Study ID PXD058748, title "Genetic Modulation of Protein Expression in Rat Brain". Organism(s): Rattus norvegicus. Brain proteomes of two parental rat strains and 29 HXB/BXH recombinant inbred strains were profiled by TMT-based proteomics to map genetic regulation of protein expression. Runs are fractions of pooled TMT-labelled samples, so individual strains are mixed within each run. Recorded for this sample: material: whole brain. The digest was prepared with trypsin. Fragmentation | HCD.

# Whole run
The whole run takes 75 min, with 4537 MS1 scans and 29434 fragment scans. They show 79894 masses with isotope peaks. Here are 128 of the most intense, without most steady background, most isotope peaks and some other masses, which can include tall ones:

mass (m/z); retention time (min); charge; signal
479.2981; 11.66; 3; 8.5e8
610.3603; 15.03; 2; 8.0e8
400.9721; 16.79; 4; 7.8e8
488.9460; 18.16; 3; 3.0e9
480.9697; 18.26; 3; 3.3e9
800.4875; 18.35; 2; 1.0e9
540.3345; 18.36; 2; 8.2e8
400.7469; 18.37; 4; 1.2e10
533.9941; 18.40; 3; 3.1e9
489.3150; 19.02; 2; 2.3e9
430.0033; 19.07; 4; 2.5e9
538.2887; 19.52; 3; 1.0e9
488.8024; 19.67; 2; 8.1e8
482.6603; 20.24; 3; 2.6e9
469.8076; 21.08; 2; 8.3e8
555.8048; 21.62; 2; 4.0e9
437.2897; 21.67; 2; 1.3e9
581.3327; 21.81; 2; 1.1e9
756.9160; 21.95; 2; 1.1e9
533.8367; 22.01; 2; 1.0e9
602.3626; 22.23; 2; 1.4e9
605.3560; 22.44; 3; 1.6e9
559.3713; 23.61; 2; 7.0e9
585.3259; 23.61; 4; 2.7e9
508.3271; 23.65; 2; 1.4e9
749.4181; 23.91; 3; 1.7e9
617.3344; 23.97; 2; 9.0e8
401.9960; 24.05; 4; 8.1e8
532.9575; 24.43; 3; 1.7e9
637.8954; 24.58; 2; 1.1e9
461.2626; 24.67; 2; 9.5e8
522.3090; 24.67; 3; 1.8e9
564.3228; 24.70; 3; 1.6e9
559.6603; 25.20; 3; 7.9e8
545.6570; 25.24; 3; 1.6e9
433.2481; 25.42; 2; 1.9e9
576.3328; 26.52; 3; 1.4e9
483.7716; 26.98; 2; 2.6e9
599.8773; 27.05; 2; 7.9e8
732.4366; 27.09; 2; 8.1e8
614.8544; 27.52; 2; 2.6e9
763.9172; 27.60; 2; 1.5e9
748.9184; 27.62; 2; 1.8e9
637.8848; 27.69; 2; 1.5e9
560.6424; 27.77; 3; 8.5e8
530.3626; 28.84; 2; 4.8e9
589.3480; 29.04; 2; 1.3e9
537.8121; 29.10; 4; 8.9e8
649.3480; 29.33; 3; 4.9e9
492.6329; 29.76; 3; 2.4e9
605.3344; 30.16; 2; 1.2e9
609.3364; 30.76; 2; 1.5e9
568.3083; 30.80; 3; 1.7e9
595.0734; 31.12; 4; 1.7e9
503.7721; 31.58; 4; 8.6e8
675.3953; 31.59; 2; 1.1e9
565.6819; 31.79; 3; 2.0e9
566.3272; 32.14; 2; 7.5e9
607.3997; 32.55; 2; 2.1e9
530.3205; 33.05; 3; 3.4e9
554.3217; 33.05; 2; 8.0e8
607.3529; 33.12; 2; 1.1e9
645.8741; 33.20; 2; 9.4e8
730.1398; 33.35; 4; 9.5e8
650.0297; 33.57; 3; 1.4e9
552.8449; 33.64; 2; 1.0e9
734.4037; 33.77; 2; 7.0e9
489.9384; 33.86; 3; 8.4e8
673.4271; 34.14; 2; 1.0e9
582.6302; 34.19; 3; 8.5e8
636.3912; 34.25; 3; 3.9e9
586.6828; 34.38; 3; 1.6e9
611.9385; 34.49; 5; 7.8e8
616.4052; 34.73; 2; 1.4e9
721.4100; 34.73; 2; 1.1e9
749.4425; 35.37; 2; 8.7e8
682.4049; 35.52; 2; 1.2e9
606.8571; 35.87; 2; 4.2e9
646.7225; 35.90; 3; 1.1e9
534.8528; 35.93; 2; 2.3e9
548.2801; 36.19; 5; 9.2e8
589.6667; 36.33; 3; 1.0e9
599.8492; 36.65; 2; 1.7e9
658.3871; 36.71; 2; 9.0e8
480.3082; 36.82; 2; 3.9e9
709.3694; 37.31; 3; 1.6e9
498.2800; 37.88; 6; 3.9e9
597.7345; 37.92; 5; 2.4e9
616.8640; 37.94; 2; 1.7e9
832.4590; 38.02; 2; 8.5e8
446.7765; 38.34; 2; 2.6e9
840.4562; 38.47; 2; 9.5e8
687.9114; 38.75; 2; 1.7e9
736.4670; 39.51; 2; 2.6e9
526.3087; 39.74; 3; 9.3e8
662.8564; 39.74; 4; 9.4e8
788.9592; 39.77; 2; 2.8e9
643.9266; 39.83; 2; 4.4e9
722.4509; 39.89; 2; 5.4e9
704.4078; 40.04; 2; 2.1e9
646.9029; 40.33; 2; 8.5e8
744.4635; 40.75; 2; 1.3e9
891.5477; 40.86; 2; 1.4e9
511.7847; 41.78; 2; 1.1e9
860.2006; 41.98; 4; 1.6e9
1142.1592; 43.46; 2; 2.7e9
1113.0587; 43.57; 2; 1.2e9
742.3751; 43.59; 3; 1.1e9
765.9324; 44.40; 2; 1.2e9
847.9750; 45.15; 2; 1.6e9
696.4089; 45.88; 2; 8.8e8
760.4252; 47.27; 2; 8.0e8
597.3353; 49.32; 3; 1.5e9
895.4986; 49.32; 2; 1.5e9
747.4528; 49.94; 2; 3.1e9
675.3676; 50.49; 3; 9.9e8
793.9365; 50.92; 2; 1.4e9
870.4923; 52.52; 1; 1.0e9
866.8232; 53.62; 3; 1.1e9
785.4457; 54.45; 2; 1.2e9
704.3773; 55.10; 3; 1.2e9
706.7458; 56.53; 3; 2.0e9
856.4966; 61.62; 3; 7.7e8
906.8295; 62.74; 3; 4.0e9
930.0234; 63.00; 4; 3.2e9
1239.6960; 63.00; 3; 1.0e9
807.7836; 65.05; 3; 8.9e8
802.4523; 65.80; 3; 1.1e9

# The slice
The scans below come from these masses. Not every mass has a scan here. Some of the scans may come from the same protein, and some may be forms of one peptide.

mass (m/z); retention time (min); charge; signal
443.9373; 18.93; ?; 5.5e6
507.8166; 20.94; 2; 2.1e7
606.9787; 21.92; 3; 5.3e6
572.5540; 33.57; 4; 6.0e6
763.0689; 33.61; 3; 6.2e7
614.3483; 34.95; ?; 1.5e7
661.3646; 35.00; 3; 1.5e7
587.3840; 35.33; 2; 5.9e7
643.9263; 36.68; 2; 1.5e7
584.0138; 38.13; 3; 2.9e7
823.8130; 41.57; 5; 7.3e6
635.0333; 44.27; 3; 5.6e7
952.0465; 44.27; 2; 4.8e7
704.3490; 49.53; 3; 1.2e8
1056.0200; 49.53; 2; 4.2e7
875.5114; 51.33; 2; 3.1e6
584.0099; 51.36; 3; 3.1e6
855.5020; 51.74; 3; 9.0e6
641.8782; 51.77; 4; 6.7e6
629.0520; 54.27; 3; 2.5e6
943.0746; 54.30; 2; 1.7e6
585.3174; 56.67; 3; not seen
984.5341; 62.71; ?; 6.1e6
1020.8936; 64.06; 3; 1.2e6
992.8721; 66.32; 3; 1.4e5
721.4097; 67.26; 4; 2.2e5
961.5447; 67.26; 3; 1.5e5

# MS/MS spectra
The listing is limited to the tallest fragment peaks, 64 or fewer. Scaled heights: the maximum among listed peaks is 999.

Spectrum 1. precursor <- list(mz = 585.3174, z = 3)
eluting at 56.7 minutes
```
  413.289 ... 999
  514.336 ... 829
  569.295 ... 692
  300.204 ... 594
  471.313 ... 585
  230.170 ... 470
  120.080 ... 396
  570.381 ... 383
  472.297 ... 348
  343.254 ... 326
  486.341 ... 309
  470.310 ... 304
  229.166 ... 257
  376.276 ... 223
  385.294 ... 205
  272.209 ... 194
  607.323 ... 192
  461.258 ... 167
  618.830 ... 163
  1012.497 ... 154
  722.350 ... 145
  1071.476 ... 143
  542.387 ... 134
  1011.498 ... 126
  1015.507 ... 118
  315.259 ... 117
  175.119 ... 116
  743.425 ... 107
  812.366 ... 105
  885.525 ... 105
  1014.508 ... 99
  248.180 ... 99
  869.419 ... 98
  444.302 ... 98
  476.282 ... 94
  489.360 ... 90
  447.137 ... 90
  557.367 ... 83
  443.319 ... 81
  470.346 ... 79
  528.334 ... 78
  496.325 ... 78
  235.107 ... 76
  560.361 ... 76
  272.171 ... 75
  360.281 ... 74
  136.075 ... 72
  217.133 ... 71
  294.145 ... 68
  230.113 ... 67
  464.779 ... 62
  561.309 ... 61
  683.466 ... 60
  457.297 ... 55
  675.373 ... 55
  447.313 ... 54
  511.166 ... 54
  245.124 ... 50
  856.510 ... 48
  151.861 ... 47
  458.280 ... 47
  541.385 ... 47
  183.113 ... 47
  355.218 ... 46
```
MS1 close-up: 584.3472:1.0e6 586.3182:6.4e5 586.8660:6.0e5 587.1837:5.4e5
Fragment matches:
mz,ion
175.119,y1 +R
476.282,y4 +TLS
607.323,y5 +M
722.350,y6 +D
869.419,y7 +F
1071.476,y9 +SD
343.254,b1 +[TMT6plex]-L
471.313,b2 +Q
570.381,b3 +V
683.466,b4 +I
885.525,b6 +SD
245.124,y2-NH3
315.259,a1
443.319,a2
542.387,a3
120.080,Imm-F
230.170,intact tag
Possible identities: {"[TMT6plex]-LQVISDFDMTLSR": "99%"}
Source protein: 7-methylguanosine phosphate-specific 5'-nucleotidase (Nt5c3b, Q6AYP7)

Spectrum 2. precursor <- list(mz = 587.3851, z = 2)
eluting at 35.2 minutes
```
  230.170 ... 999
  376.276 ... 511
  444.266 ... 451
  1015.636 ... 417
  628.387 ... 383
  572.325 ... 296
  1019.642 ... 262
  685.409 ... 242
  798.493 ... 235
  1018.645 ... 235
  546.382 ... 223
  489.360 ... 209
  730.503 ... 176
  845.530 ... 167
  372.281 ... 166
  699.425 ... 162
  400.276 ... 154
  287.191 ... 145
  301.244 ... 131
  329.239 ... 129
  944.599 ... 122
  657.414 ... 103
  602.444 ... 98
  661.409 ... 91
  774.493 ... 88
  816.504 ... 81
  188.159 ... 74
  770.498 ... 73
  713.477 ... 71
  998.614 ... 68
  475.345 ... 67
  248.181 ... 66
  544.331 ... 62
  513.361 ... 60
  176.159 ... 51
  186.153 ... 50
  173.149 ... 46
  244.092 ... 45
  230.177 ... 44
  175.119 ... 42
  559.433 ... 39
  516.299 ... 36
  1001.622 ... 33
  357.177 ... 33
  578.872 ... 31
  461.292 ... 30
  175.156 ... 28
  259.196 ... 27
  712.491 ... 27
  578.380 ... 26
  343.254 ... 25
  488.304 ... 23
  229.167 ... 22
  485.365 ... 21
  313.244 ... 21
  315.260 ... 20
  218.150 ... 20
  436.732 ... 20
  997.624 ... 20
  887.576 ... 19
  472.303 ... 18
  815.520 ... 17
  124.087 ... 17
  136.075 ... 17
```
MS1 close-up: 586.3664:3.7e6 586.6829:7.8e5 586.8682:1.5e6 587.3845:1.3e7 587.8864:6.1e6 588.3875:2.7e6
Fragment matches:
mz,ion
376.276,y1 +K[TMT6plex]
475.345,y2 +V
546.382,y3 +A
661.409,y4 +D
774.493,y5 +L
887.576,y6 +I
287.191,b1 +[TMT6plex]-G
400.276,b2 +I
513.361,b3 +L
628.387,b4 +D
699.425,b5 +A
798.493,b6 +V
259.196,a1
372.281,a2
485.365,a3
770.498,a6
578.380,prec-H2O^2
578.872,prec-NH3^2
230.170,intact tag
Possible identities: {"[TMT6plex]-GILDAVK[TMT6plex]": "99%"}
Source protein: RCR-type E3 ubiquitin transferase (Mycbp2, A0A8I6A2N3)

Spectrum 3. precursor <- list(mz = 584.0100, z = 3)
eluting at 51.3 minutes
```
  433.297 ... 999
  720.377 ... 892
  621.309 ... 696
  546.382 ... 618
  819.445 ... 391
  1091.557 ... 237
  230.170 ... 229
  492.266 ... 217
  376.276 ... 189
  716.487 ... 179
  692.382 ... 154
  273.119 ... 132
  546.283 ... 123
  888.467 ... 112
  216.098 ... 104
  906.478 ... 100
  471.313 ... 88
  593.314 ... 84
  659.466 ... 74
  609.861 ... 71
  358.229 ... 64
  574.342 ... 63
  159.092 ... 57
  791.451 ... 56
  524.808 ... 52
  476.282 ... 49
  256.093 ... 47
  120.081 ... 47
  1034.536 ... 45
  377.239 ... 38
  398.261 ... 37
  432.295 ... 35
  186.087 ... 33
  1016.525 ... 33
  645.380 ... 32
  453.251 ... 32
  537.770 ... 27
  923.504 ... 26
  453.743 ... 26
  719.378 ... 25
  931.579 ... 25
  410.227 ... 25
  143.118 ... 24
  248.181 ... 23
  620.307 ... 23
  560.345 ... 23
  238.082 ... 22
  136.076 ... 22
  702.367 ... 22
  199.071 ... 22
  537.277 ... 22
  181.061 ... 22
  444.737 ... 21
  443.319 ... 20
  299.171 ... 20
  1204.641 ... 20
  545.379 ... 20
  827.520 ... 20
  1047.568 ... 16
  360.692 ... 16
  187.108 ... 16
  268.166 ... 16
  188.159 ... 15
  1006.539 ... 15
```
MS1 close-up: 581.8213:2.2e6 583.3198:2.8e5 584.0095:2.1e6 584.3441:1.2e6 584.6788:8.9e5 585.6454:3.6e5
Fragment matches:
mz,ion
376.276,y1 +K[TMT6plex]
433.297,y2 +G
546.382,y3 +L
659.466,y4 +L
716.487,y5 +G
931.579,y7 +SQ
377.239,b1 +[TMT6plex]-F
492.266,b2 +D
621.309,b3 +E
720.377,b4 +V
819.445,b5 +V
906.478,b6 +S
1034.536,b7 +Q
1091.557,b8 +G
1204.641,b9 +L
827.520,y6-NH3
702.367,b4-H2O
888.467,b6-H2O
1016.525,b7-H2O
593.314,a3
692.382,a4
791.451,a5
1006.539,a7
186.087,internal QG
187.108,internal VS
216.098,internal SQ
273.119,internal SQG
299.171,internal QGL
120.081,Imm-F
230.170,intact tag
Possible identities: {"[TMT6plex]-FDEVVSQGLLGK[TMT6plex]": "99%"}
Source protein: Delphilin (Grid2ip, A0A8I6A1R4)

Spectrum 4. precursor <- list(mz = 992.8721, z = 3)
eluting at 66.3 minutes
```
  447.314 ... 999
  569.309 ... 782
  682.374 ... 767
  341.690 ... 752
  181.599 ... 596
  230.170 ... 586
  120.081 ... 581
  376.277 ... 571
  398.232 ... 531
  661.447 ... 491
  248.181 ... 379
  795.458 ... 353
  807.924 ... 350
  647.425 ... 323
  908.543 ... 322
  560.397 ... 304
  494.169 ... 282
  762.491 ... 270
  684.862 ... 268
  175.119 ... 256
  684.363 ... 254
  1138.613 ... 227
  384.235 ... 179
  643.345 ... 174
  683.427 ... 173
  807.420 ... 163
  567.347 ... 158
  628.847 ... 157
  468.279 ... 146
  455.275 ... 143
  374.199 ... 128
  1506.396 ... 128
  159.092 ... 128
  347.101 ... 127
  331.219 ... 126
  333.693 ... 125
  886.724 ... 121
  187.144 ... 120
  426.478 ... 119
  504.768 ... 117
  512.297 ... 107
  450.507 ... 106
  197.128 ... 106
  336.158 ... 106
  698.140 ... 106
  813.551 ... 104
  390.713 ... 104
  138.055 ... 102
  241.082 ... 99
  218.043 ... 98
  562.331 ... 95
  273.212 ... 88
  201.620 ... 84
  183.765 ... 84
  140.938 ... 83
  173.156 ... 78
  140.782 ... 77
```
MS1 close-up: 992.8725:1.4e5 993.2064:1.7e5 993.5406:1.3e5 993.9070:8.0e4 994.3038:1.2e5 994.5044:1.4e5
Fragment matches:
mz,ion
376.277,y1 +K[TMT6plex]
447.314,y2 +A
560.397,y3 +L
661.447,y4 +T
762.491,y5 +T
331.219,b1 +[TMT6plex]-T
468.279,b2 +H
567.347,b3 +V
682.374,b4 +D
341.690,b4^2
795.458,b5 +I
398.232,b5^2
908.543,b6 +L
569.309,b8^2 +ND
807.420,b12^2
684.363,b10-H2O^2
120.081,Imm-F
230.170,intact tag
684.862,b10-H2O^2 13C
Possible identities: {"[TMT6plex]-THVDILNDFTLDVMEELTTLAK[TMT6plex]": "99%"}
Source protein: Uridine 5'-monophosphate synthase (Umps, A0ABK0M2N2)

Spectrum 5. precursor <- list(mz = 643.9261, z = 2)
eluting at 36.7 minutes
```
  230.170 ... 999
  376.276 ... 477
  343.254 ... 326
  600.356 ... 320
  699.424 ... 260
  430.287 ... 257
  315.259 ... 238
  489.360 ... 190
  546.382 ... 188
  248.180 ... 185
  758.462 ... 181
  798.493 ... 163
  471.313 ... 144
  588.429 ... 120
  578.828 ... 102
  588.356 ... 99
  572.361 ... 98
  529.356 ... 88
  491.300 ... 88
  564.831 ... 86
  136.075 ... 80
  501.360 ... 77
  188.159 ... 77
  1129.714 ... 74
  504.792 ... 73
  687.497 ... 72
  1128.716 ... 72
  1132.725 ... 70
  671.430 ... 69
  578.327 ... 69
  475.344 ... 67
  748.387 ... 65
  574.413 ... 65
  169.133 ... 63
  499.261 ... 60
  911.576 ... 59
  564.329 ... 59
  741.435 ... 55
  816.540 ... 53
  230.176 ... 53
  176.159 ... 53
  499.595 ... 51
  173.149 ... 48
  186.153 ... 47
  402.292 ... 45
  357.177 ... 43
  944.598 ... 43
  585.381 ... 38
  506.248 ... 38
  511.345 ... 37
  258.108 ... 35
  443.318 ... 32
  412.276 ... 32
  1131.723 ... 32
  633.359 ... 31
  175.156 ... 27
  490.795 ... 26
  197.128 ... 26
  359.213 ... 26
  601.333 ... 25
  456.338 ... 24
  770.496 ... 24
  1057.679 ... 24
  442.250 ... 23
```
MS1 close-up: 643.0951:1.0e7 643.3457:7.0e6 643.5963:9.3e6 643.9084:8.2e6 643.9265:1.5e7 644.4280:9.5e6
Fragment matches:
mz,ion
376.276,y1 +K[TMT6plex]
489.360,y2 +L
588.429,y3 +V
687.497,y4 +V
816.540,y5 +E
944.598,y6 +Q
343.254,b1 +[TMT6plex]-L
471.313,b2 +Q
600.356,b3 +E
699.424,b4 +V
798.493,b5 +V
911.576,b6 +L
315.259,a1
443.318,a2
572.361,a3
671.430,a4
770.496,a5
357.177,internal QEV
230.170,intact tag
Possible identities: {"[TMT6plex]-LQEVVLK[TMT6plex]": "99%"}
Source protein: Apoptosis-inducing factor 3 (Aifm3, D3ZF03)

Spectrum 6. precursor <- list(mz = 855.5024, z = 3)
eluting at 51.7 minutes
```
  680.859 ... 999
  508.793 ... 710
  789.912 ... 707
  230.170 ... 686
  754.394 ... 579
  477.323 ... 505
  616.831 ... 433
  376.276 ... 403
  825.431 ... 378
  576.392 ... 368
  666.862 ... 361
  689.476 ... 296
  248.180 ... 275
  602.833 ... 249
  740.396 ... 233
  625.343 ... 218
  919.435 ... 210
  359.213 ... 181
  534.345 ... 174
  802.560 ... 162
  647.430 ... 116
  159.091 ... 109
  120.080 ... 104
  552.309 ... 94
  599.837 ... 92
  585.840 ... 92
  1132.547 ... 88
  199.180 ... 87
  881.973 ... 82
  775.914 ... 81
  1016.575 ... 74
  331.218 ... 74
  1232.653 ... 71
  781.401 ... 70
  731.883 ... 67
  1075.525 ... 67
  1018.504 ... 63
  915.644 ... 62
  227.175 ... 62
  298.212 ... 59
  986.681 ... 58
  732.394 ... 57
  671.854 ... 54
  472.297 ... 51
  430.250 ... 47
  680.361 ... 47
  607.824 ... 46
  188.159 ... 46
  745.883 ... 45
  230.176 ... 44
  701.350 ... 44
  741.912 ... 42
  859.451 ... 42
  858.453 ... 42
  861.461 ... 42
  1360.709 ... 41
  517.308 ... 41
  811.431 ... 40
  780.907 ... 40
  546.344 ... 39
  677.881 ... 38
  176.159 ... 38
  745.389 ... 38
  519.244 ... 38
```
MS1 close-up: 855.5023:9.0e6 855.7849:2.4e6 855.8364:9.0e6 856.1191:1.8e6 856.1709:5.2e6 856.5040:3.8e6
Fragment matches:
mz,ion
376.276,y1 +K[TMT6plex]
477.323,y2 +T
576.392,y3 +V
689.476,y4 +L
802.560,y5 +L
915.644,y6 +L
986.681,y7 +A
359.213,b1 +[TMT6plex]-E
430.250,b2 +A
1016.575,b5 +K[TMT6plex]ND
508.793,b5^2
552.309,b6^2 +S
1232.653,b7 +E
616.831,b7^2
1360.709,b8 +Q
680.859,b8^2
754.394,b9^2 +F
789.912,b10^2 +A
825.431,b11^2 +A
881.973,b12^2 +L
607.824,b7-H2O^2
671.854,b8-H2O^2
745.389,b9-H2O^2
745.883,b9-NH3^2
780.907,b10-H2O^2
781.401,b10-NH3^2
331.218,a1
199.180,internal LL-CO
227.175,internal LL
298.212,internal ALL
120.080,Imm-F
230.170,intact tag
Possible identities: {"[TMT6plex]-EAK[TMT6plex]NDSEQFAALLLVTK[TMT6plex]": "99%"}
Source protein: Neurochondrin (Ncdn, O35095)

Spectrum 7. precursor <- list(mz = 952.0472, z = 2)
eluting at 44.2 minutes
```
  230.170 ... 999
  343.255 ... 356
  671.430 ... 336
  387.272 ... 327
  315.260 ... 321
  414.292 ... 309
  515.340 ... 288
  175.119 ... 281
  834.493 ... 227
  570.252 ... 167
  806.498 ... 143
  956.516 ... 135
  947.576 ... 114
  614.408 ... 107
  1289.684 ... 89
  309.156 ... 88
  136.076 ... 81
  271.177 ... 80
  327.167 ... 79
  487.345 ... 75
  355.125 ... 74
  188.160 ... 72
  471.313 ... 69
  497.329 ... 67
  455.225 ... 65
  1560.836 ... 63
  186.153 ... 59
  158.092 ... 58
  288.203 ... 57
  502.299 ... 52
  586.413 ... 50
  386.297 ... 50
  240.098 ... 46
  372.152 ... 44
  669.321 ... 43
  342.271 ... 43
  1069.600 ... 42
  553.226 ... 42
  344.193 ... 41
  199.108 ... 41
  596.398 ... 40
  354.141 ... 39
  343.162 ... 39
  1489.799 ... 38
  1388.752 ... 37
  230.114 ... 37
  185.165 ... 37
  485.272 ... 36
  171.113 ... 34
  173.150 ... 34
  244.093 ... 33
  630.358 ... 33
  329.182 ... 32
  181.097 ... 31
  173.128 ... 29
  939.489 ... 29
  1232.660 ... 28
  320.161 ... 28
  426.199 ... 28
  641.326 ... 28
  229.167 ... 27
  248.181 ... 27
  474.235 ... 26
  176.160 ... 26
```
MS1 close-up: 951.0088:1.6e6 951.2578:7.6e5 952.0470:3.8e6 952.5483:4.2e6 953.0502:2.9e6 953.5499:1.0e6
Fragment matches:
mz,ion
175.119,y1 +R
288.203,y2 +L
387.272,y3 +V
502.299,y4 +D
630.358,y5 +Q
956.516,y8 +PTQ
1069.600,y9 +L
1232.660,y10 +Y
1289.684,y11 +G
1388.752,y12 +V
1489.799,y13 +T
1560.836,y14 +A
343.255,b1 +[TMT6plex]-I
414.292,b2 +A
515.340,b3 +T
614.408,b4 +V
671.430,b5 +G
834.493,b6 +Y
947.576,b7 +L
158.092,y1-NH3
271.177,y2-NH3
485.272,y4-NH3
939.489,y8-NH3
497.329,b3-H2O
596.398,b4-H2O
315.260,a1
386.297,a2
487.345,a3
586.413,a4
806.498,a6
171.113,internal PT-CO
181.097,internal PT-H2O
199.108,internal PT
230.114,internal TQ
244.093,internal QD
309.156,internal PTQ-H2O
320.161,internal VGY
327.167,internal PTQ
329.182,internal ATVG
343.162,internal QDV
372.152,internal QQD
455.225,internal PTQQ
570.252,internal PTQQD
669.321,internal PTQQDV
136.076,Imm-Y
230.170,intact tag
Possible identities: {"[TMT6plex]-IATVGYLPTQQDVLR": "99%"}
Source protein: Guanine nucleotide-binding protein subunit alpha-11 (Gna11, Q9JID2)

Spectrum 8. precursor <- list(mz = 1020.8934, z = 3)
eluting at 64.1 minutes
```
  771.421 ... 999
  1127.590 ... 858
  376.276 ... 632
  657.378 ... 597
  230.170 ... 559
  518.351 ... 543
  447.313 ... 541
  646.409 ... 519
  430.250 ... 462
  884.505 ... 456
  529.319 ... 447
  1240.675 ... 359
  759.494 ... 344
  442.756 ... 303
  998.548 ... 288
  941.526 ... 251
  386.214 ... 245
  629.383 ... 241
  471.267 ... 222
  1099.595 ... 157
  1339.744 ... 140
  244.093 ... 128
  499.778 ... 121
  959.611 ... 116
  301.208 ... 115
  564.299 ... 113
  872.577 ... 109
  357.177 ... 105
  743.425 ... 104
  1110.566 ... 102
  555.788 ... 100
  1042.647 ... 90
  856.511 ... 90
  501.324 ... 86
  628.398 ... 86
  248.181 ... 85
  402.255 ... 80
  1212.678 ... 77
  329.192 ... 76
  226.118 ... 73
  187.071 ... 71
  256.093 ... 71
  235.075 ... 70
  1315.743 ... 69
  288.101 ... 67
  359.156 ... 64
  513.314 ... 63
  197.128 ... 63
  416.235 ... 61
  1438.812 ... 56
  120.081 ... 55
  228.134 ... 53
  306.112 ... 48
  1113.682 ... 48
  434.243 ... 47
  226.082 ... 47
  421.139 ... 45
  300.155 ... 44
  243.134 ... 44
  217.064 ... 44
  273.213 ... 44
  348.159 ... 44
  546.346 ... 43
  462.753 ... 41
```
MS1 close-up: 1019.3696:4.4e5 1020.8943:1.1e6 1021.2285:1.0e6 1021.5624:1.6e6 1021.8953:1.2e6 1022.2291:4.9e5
Fragment matches:
mz,ion
376.276,y1 +K[TMT6plex]
447.313,y2 +A
518.351,y3 +A
646.409,y4 +Q
759.494,y5 +I
872.577,y6 +L
959.611,y7 +S
301.208,b1 +[TMT6plex]-A
430.250,b2 +E
529.319,b3 +V
657.378,b4 +Q
771.421,b5 +N
884.505,b6 +L
941.526,b7 +G
998.548,b8 +G
1127.590,b9 +E
1240.675,b10 +L
1339.744,b11 +V
1438.812,b12 +V
628.398,y4-H2O
629.383,y4-NH3
1042.647,y8-CH4SO
1113.682,y9-CH4SO
1315.743,y11-CH4SO
1110.566,b9-NH3
273.213,a1
402.255,a2
501.324,a3
743.425,a5
856.511,a6
1099.595,a9
1212.678,a10
187.071,internal GE
217.064,internal M[Oxidation]S-H2O
226.082,internal GGE-H2O
228.134,internal VQ
235.075,internal M[Oxidation]S
243.134,internal EL
244.093,internal GGE
288.101,internal SAM[Oxidation]-H2O
300.155,internal GEL
306.112,internal SAM[Oxidation]
348.159,internal M[Oxidation]SL
357.177,internal EVQ
359.156,internal SGVD
421.139,internal DSAM[Oxidation]
230.170,intact tag
Possible identities: {"[TMT6plex]-AEVQNLGGELVVSGVDSAM[Oxidation]SLIQAAK[TMT6plex]": "99%"}
Source protein: Catenin alpha-1 (Ctnna1, Q5U302)

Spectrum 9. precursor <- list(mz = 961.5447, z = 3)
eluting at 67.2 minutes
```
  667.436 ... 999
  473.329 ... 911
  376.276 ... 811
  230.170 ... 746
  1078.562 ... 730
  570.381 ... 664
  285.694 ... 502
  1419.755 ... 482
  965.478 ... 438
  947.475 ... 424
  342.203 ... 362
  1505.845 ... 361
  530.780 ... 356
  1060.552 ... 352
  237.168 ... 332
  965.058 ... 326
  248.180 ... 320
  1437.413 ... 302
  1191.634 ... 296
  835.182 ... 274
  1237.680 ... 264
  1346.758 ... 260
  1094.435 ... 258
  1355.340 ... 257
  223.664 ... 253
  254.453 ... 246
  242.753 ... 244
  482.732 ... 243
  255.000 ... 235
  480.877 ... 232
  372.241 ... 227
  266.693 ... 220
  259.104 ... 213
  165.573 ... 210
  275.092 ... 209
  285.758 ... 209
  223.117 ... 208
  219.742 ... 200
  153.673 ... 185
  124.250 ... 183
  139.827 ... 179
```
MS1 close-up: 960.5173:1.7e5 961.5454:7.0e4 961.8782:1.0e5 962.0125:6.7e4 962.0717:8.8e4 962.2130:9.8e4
Fragment matches:
mz,ion
376.276,y1 +K[TMT6plex]
473.329,y2 +P
237.168,y2^2
570.381,y3 +P
285.694,y3^2
667.436,y4 +P
965.478,b7
1078.562,b8 +L
1419.755,b11 +LLD
947.475,b7-H2O
1060.552,b8-H2O
342.203,internal LLD
230.170,intact tag
Possible identities: {"[TMT6plex]-FLDSEGSLLLDLLQLAEEPPPK[TMT6plex]": "90%"}
Source protein: Nicotinate phosphoribosyltransferase (Naprt, G3V709)

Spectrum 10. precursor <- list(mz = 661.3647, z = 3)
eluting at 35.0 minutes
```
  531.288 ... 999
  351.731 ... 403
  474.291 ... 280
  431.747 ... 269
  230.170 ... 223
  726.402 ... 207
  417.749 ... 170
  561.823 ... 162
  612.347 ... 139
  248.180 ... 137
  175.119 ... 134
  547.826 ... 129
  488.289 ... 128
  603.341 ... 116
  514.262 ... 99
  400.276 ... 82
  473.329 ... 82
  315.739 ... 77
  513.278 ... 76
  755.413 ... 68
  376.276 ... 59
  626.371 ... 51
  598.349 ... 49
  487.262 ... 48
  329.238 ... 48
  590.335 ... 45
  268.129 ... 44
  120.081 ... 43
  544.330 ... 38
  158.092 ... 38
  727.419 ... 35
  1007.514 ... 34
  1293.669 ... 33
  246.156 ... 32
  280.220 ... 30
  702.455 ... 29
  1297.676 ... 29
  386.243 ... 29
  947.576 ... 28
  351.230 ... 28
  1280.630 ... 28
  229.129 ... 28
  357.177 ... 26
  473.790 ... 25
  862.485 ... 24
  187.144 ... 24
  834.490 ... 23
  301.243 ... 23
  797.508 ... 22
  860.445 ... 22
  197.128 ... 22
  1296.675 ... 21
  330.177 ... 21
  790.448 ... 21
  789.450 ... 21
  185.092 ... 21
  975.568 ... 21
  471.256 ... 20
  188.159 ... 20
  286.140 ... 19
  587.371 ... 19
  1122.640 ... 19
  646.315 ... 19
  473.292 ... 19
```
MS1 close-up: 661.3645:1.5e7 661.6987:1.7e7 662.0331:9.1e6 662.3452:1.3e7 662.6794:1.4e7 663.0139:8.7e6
Fragment matches:
mz,ion
175.119,y1 +R
246.156,y2 +A
531.288,y5 +PST
646.315,y6 +D
860.445,y8 +TI
1007.514,y9 +F
1280.630,y11 +C[Carbamidomethyl]I
702.455,b2 +[TMT6plex]-K[TMT6plex]D
351.731,b2^2
862.485,b3 +C[Carbamidomethyl]
431.747,b3^2
975.568,b4 +I
488.289,b4^2
1122.640,b5 +F
561.823,b5^2
612.347,b6^2 +T
726.402,b8^2 +ID
158.092,y1-NH3
229.129,y2-NH3
330.177,y3-NH3
513.278,y5-H2O
514.262,y5-NH3
603.341,b6-H2O^2
834.490,a3
947.576,a4
185.092,internal PS
268.129,internal PST-H2O
286.140,internal PST
357.177,internal PSTA
120.081,Imm-F
230.170,intact tag
Possible identities: {"[TMT6plex]-K[TMT6plex]DC[Carbamidomethyl]IFTIDPSTAR": "99%"}
Source protein: DIS3-like exonuclease 2 (Dis3l2, A0A0G2K6W6)

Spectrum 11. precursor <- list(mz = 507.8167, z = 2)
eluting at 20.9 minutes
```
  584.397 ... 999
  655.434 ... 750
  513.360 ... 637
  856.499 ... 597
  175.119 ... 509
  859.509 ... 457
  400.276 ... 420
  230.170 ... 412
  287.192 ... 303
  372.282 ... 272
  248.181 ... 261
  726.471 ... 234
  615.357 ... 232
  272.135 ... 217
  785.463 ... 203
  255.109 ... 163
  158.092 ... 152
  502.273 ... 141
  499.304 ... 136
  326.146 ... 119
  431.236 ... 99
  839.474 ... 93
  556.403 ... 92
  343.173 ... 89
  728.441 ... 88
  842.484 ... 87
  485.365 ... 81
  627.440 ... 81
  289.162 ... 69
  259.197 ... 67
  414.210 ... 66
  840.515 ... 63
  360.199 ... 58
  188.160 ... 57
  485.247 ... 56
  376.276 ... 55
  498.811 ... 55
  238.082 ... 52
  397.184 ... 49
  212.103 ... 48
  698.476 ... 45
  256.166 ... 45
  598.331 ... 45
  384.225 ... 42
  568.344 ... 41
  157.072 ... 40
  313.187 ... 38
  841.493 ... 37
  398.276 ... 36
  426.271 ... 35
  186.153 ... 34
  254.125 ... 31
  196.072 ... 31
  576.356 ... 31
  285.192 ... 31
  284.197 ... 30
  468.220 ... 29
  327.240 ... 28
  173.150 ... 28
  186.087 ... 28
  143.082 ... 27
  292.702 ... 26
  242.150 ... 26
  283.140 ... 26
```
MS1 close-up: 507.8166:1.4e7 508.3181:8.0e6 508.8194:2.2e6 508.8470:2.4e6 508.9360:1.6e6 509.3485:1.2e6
Fragment matches:
mz,ion
175.119,y1 +R
289.162,y2 +N
360.199,y3 +A
431.236,y4 +A
502.273,y5 +A
615.357,y6 +L
728.441,y7 +I
287.192,b1 +[TMT6plex]-G
400.276,b2 +I
513.360,b3 +L
584.397,b4 +A
655.434,b5 +A
726.471,b6 +A
840.515,b7 +N
158.092,y1-NH3
272.135,y2-NH3
343.173,y3-NH3
414.210,y4-NH3
485.247,y5-NH3
598.331,y6-NH3
259.197,a1
372.282,a2
485.365,a3
556.403,a4
627.440,a5
698.476,a6
498.811,prec-H2O^2
499.304,prec-NH3^2
143.082,internal AA
186.087,internal AN
256.166,internal LAA
230.170,intact tag
Possible identities: {"[TMT6plex]-GILAAANR": "99%"}
Source protein: Uridine 5'-monophosphate synthase (Umps, A0ABK0M2N2)

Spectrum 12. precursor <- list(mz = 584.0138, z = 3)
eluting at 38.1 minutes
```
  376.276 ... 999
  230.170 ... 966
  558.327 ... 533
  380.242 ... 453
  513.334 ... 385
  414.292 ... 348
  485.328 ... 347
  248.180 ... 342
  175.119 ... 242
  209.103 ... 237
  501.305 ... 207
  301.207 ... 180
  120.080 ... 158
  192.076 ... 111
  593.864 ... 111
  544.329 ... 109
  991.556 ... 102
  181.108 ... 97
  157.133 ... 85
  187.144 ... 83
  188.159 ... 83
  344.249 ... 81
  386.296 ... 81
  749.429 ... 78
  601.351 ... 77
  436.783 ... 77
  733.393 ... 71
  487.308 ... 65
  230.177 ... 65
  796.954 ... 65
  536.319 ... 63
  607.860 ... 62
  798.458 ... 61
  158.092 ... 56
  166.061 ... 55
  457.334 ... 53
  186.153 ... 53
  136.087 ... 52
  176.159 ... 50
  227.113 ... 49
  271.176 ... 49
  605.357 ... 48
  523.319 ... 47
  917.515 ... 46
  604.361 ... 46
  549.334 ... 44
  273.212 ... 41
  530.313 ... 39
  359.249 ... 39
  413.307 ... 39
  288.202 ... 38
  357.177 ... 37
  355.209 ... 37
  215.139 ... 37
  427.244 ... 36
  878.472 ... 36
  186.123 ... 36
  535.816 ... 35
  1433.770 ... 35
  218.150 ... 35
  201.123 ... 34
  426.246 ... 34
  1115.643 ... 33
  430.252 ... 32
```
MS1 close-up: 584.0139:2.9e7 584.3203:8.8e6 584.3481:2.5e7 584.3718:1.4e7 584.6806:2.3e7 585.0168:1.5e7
Fragment matches:
mz,ion
175.119,y1 +R
288.202,y2 +I
536.319,y4 +FT
749.429,y6 +NV
878.472,y7 +E
991.556,y8 +I
380.242,b3^2 +[TMT6plex]-GK[TMT6plex]D
436.783,b4^2 +I
501.305,b5^2 +E
1115.643,b6 +N
558.327,b6^2
607.860,b7^2 +V
158.092,y1-NH3
271.176,y2-NH3
186.123,y3-H2O^2
357.177,internal IEN
120.080,Imm-F
230.170,intact tag
Possible identities: {"[TMT6plex]-GK[TMT6plex]DIENVFTIR": "99%"}
Source protein: Apoptosis-inducing factor 3 (Aifm3, D3ZF03)

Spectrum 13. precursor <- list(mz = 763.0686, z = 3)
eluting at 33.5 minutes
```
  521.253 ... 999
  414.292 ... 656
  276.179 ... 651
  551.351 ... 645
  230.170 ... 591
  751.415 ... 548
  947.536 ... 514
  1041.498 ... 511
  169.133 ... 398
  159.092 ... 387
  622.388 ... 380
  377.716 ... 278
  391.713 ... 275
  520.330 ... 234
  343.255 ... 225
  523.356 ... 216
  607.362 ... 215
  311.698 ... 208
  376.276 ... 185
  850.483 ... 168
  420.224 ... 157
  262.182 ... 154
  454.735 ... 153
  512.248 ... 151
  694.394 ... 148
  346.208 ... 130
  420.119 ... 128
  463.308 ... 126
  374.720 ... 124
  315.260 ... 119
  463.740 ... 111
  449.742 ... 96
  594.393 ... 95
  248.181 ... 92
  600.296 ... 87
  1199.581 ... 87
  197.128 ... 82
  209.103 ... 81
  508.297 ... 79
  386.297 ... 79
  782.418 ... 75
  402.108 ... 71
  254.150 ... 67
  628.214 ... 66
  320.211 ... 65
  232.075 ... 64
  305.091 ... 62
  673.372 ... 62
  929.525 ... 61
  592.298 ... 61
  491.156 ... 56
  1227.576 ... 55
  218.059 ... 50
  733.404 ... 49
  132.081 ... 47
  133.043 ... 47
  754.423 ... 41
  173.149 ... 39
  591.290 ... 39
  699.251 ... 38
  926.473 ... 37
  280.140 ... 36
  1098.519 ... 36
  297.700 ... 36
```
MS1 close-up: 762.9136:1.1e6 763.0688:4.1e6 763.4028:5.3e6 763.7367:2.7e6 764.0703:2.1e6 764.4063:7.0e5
Fragment matches:
mz,ion
376.276,y1 +K[TMT6plex]
463.308,y2 +S
520.330,y3 +G
607.362,y4 +S
694.394,y5 +S
751.415,y6 +G
850.483,y7 +V
947.536,y8 +P
343.255,b1 +[TMT6plex]-L
414.292,b2 +A
551.351,b3 +H
276.179,b3^2
622.388,b4 +A
311.698,b4^2
782.418,b5 +C[Carbamidomethyl]
391.713,b5^2
420.224,b6^2 +G
926.473,b7 +S
463.740,b7^2
1041.498,b8 +D
521.253,b8^2
1227.576,b9 +W
733.404,y6-H2O
929.525,y8-H2O
454.735,b7-H2O^2
512.248,b8-H2O^2
315.260,a1
386.297,a2
523.356,a3
594.393,a4
754.423,a5
1199.581,a9
169.133,internal PV-CO
197.128,internal PV
209.103,internal AH
218.059,internal C[Carbamidomethyl]G
232.075,internal AC[Carbamidomethyl]
254.150,internal PVG
280.140,internal AHA
305.091,internal C[Carbamidomethyl]GS
420.119,internal C[Carbamidomethyl]GSD
133.043,Imm-C(cam)
159.092,Imm-W
230.170,intact tag
Possible identities: {"[TMT6plex]-LAHAC[Carbamidomethyl]GSDWIPVGSSGSK[TMT6plex]": "99%"}
Source protein: Neurochondrin (Ncdn, O35095)

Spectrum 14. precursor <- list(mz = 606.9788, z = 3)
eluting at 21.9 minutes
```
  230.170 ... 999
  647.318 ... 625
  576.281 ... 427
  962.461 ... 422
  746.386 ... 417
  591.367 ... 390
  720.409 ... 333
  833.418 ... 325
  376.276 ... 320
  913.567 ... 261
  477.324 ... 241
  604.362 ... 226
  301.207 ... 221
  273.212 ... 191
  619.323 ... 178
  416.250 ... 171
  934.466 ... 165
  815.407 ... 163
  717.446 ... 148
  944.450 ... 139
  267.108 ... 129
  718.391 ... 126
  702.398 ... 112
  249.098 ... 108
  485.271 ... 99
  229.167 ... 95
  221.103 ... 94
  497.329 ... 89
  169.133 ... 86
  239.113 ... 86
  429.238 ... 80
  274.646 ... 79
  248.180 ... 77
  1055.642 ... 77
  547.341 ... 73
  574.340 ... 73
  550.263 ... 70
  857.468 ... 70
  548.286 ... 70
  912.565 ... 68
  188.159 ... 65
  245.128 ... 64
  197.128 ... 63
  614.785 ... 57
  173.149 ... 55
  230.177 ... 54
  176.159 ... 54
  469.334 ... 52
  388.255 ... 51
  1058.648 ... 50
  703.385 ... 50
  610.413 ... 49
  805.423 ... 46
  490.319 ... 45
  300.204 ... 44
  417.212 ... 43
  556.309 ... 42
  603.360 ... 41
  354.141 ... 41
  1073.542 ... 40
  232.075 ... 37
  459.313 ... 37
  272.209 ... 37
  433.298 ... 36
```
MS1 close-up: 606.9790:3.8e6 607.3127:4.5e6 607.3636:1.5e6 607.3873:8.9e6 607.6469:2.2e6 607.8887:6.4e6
Fragment matches:
mz,ion
376.276,y1 +K[TMT6plex]
477.324,y2 +T
591.367,y3 +N
720.409,y4 +E
857.468,y5 +H
429.238,y5^2
1073.542,y7 +SE
416.250,b1 +[TMT6plex]-W
576.281,b2 +C[Carbamidomethyl]
647.318,b3 +A
746.386,b4 +V
833.418,b5 +S
962.461,b6 +E
550.263,b7^2 +H
614.785,b8^2 +E
459.313,y2-H2O
574.340,y3-NH3
702.398,y4-H2O
703.385,y4-NH3
815.407,b5-H2O
944.450,b6-H2O
388.255,a1
548.286,a2
619.323,a3
718.391,a4
805.423,a5
934.466,a6
232.075,internal C[Carbamidomethyl]A
239.113,internal EH-CO
249.098,internal EH-H2O
267.108,internal EH
354.141,internal SEH
230.170,intact tag
Possible identities: {"[TMT6plex]-WC[Carbamidomethyl]AVSEHENTK[TMT6plex]": "99%"}
Source protein: Serotransferrin (Tf, P12346)
Likely also present: [TMT6plex]-APVIGGGGK[TMT6plex] [z=2] - y2 433.298, y3 490.319, b3 497.329, y4 547.341, y5 604.362, b4 610.413, y6 717.446, y8 913.567

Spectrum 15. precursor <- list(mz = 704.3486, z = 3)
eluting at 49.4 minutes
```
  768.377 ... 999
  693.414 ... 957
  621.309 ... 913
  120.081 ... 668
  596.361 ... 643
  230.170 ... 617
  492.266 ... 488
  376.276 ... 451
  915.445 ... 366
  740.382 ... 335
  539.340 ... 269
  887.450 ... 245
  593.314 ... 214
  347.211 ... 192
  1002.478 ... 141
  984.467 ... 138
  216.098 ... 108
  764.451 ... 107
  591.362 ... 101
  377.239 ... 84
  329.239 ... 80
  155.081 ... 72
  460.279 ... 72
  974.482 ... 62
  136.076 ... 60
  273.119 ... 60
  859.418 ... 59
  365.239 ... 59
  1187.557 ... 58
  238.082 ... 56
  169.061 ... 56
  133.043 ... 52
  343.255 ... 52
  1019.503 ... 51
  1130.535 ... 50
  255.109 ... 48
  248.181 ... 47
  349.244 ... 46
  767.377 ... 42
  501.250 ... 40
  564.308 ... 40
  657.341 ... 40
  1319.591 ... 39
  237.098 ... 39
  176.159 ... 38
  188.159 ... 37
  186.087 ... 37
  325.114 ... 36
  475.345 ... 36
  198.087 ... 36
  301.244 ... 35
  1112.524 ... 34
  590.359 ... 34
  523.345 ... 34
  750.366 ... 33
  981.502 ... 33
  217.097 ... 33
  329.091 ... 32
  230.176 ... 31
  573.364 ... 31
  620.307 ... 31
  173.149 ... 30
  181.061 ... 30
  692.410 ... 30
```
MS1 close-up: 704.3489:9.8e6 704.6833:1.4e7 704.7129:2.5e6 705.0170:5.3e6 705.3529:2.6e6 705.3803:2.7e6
Fragment matches:
mz,ion
376.276,y1 +K[TMT6plex]
539.340,y2 +Y
596.361,y3 +G
693.414,y4 +P
347.211,y4^2
764.451,y5 +A
981.502,y7 +GC[Carbamidomethyl]
377.239,b1 +[TMT6plex]-F
492.266,b2 +D
621.309,b3 +E
768.377,b4 +F
915.445,b5 +F
1002.478,b6 +S
1130.535,b7 +Q
1187.557,b8 +G
750.366,b4-H2O
984.467,b6-H2O
1112.524,b7-H2O
349.244,a1
593.314,a3
740.382,a4
887.450,a5
974.482,a6
155.081,internal PG
186.087,internal QG
198.087,internal SQ-H2O
216.098,internal SQ
255.109,internal SQG-H2O
273.119,internal SQG
120.081,Imm-F
133.043,Imm-C(cam)
136.076,Imm-Y
230.170,intact tag
Possible identities: {"[TMT6plex]-FDEFFSQGC[Carbamidomethyl]APGYK[TMT6plex]": "99%"}
Source protein: Serotransferrin (Tf, P12346)

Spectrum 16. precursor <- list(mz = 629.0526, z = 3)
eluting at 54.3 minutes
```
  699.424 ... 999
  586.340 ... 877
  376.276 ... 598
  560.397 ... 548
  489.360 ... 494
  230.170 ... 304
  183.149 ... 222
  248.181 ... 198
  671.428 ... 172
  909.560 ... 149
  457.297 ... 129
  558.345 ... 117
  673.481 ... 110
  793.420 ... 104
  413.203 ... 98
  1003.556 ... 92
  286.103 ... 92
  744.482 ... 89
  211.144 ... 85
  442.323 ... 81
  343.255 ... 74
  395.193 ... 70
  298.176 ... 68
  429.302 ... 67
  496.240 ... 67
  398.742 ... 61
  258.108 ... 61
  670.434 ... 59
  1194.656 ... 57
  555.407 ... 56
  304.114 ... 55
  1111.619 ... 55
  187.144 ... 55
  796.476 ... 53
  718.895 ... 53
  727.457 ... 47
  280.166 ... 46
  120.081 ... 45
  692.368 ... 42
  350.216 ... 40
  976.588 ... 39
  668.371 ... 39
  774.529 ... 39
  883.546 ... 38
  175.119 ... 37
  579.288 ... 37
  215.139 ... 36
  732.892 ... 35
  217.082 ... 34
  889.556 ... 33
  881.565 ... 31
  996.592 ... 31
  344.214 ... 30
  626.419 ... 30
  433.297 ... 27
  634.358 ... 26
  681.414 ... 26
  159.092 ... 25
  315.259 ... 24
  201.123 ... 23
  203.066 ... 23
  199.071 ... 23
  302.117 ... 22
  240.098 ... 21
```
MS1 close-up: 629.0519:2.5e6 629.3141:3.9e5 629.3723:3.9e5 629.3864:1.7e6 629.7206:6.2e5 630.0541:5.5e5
Fragment matches:
mz,ion
376.276,y1 +K[TMT6plex]
489.360,y2 +I
560.397,y3 +A
673.481,y4 +L
774.529,y5 +T
889.556,y6 +D
976.588,y7 +S
344.214,b2 +[TMT6plex]-GG
457.297,b3 +L
586.340,b4 +E
699.424,b5 +L
796.476,b6 +P
909.560,b7 +L
996.592,b8 +S
1111.619,b9 +D
681.414,b5-H2O
1194.656,b10-H2O
429.302,a3
558.345,a4
671.428,a5
881.565,a7
183.149,internal LP-CO
187.144,internal TL-CO
199.071,internal DT-H2O
201.123,internal LS
203.066,internal SD
211.144,internal LP
215.139,internal TL
217.082,internal DT
280.166,internal PLS-H2O
286.103,internal SDT-H2O
298.176,internal PLS
304.114,internal SDT
413.203,internal PLSD
230.170,intact tag
Possible identities: {"[TMT6plex]-GGLELPLSDTLAIK[TMT6plex]": "99%"}
Source protein: ATP-binding cassette sub-family D member 2 (Abcd2, Q9QY44)

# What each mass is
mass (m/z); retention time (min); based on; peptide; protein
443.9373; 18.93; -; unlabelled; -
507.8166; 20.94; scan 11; [TMT6plex]-GILAAANR; Umps
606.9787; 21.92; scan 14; [TMT6plex]-WC[Carbamidomethyl]AVSEHENTK[TMT6plex]; Tf
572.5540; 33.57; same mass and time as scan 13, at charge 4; [TMT6plex]-LAHAC[Carbamidomethyl]GSDWIPVGSSGSK[TMT6plex]; Ncdn
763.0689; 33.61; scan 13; [TMT6plex]-LAHAC[Carbamidomethyl]GSDWIPVGSSGSK[TMT6plex]; Ncdn
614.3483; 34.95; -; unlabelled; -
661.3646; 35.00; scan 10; [TMT6plex]-K[TMT6plex]DC[Carbamidomethyl]IFTIDPSTAR; Dis3l2
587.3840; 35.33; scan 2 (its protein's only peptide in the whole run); [TMT6plex]-GILDAVK[TMT6plex]; Mycbp2 (rests on one peptide)
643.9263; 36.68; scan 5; [TMT6plex]-LQEVVLK[TMT6plex]; Aifm3
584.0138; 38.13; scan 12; [TMT6plex]-GK[TMT6plex]DIENVFTIR; Aifm3
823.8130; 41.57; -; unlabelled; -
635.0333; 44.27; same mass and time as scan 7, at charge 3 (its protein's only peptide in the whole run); [TMT6plex]-IATVGYLPTQQDVLR; Gna11 (rests on one peptide)
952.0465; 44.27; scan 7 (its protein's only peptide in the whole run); [TMT6plex]-IATVGYLPTQQDVLR; Gna11 (rests on one peptide)
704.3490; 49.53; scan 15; [TMT6plex]-FDEFFSQGC[Carbamidomethyl]APGYK[TMT6plex]; Tf
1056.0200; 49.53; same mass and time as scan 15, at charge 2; [TMT6plex]-FDEFFSQGC[Carbamidomethyl]APGYK[TMT6plex]; Tf
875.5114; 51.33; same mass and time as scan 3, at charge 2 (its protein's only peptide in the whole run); [TMT6plex]-FDEVVSQGLLGK[TMT6plex]; Grid2ip (rests on one peptide)
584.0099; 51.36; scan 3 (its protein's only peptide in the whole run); [TMT6plex]-FDEVVSQGLLGK[TMT6plex]; Grid2ip (rests on one peptide)
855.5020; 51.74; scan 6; [TMT6plex]-EAK[TMT6plex]NDSEQFAALLLVTK[TMT6plex]; Ncdn
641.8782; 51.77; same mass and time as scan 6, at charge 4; [TMT6plex]-EAK[TMT6plex]NDSEQFAALLLVTK[TMT6plex]; Ncdn
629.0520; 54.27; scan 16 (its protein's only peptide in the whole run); [TMT6plex]-GGLELPLSDTLAIK[TMT6plex]; Abcd2 (rests on one peptide)
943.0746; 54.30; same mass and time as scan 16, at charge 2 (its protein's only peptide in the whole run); [TMT6plex]-GGLELPLSDTLAIK[TMT6plex]; Abcd2 (rests on one peptide)
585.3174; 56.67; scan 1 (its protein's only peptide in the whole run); [TMT6plex]-LQVISDFDMTLSR; Nt5c3b (rests on one peptide)
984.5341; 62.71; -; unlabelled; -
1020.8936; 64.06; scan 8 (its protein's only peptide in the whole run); [TMT6plex]-AEVQNLGGELVVSGVDSAM[Oxidation]SLIQAAK[TMT6plex]; Ctnna1 (rests on one peptide)
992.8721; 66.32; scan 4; [TMT6plex]-THVDILNDFTLDVMEELTTLAK[TMT6plex]; Umps
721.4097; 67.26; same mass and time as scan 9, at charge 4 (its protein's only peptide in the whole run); [TMT6plex]-FLDSEGSLLLDLLQLAEEPPPK[TMT6plex]; Naprt (rests on one peptide)
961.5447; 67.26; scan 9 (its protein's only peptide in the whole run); [TMT6plex]-FLDSEGSLLLDLLQLAEEPPPK[TMT6plex]; Naprt (rests on one peptide)

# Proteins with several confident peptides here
- Scans 4 and 11: 2 peptides of Uridine 5'-monophosphate synthase (Umps, A0ABK0M2N2). These scans cover residues 282-303 and 452-459 of its 494 residues.
- Scans 5 and 12: 2 peptides of Apoptosis-inducing factor 3 (Aifm3, D3ZF03). These scans cover residues 307-317 and 406-412 of its 604 residues.
- Scans 6 and 13: 2 peptides of Neurochondrin (Ncdn, O35095). These scans cover residues 45-61 and 288-305 of its 729 residues.
- Scans 14 and 15: 2 peptides of Serotransferrin (Tf, P12346). These scans cover residues 27-37 and 497-510 of its 698 residues.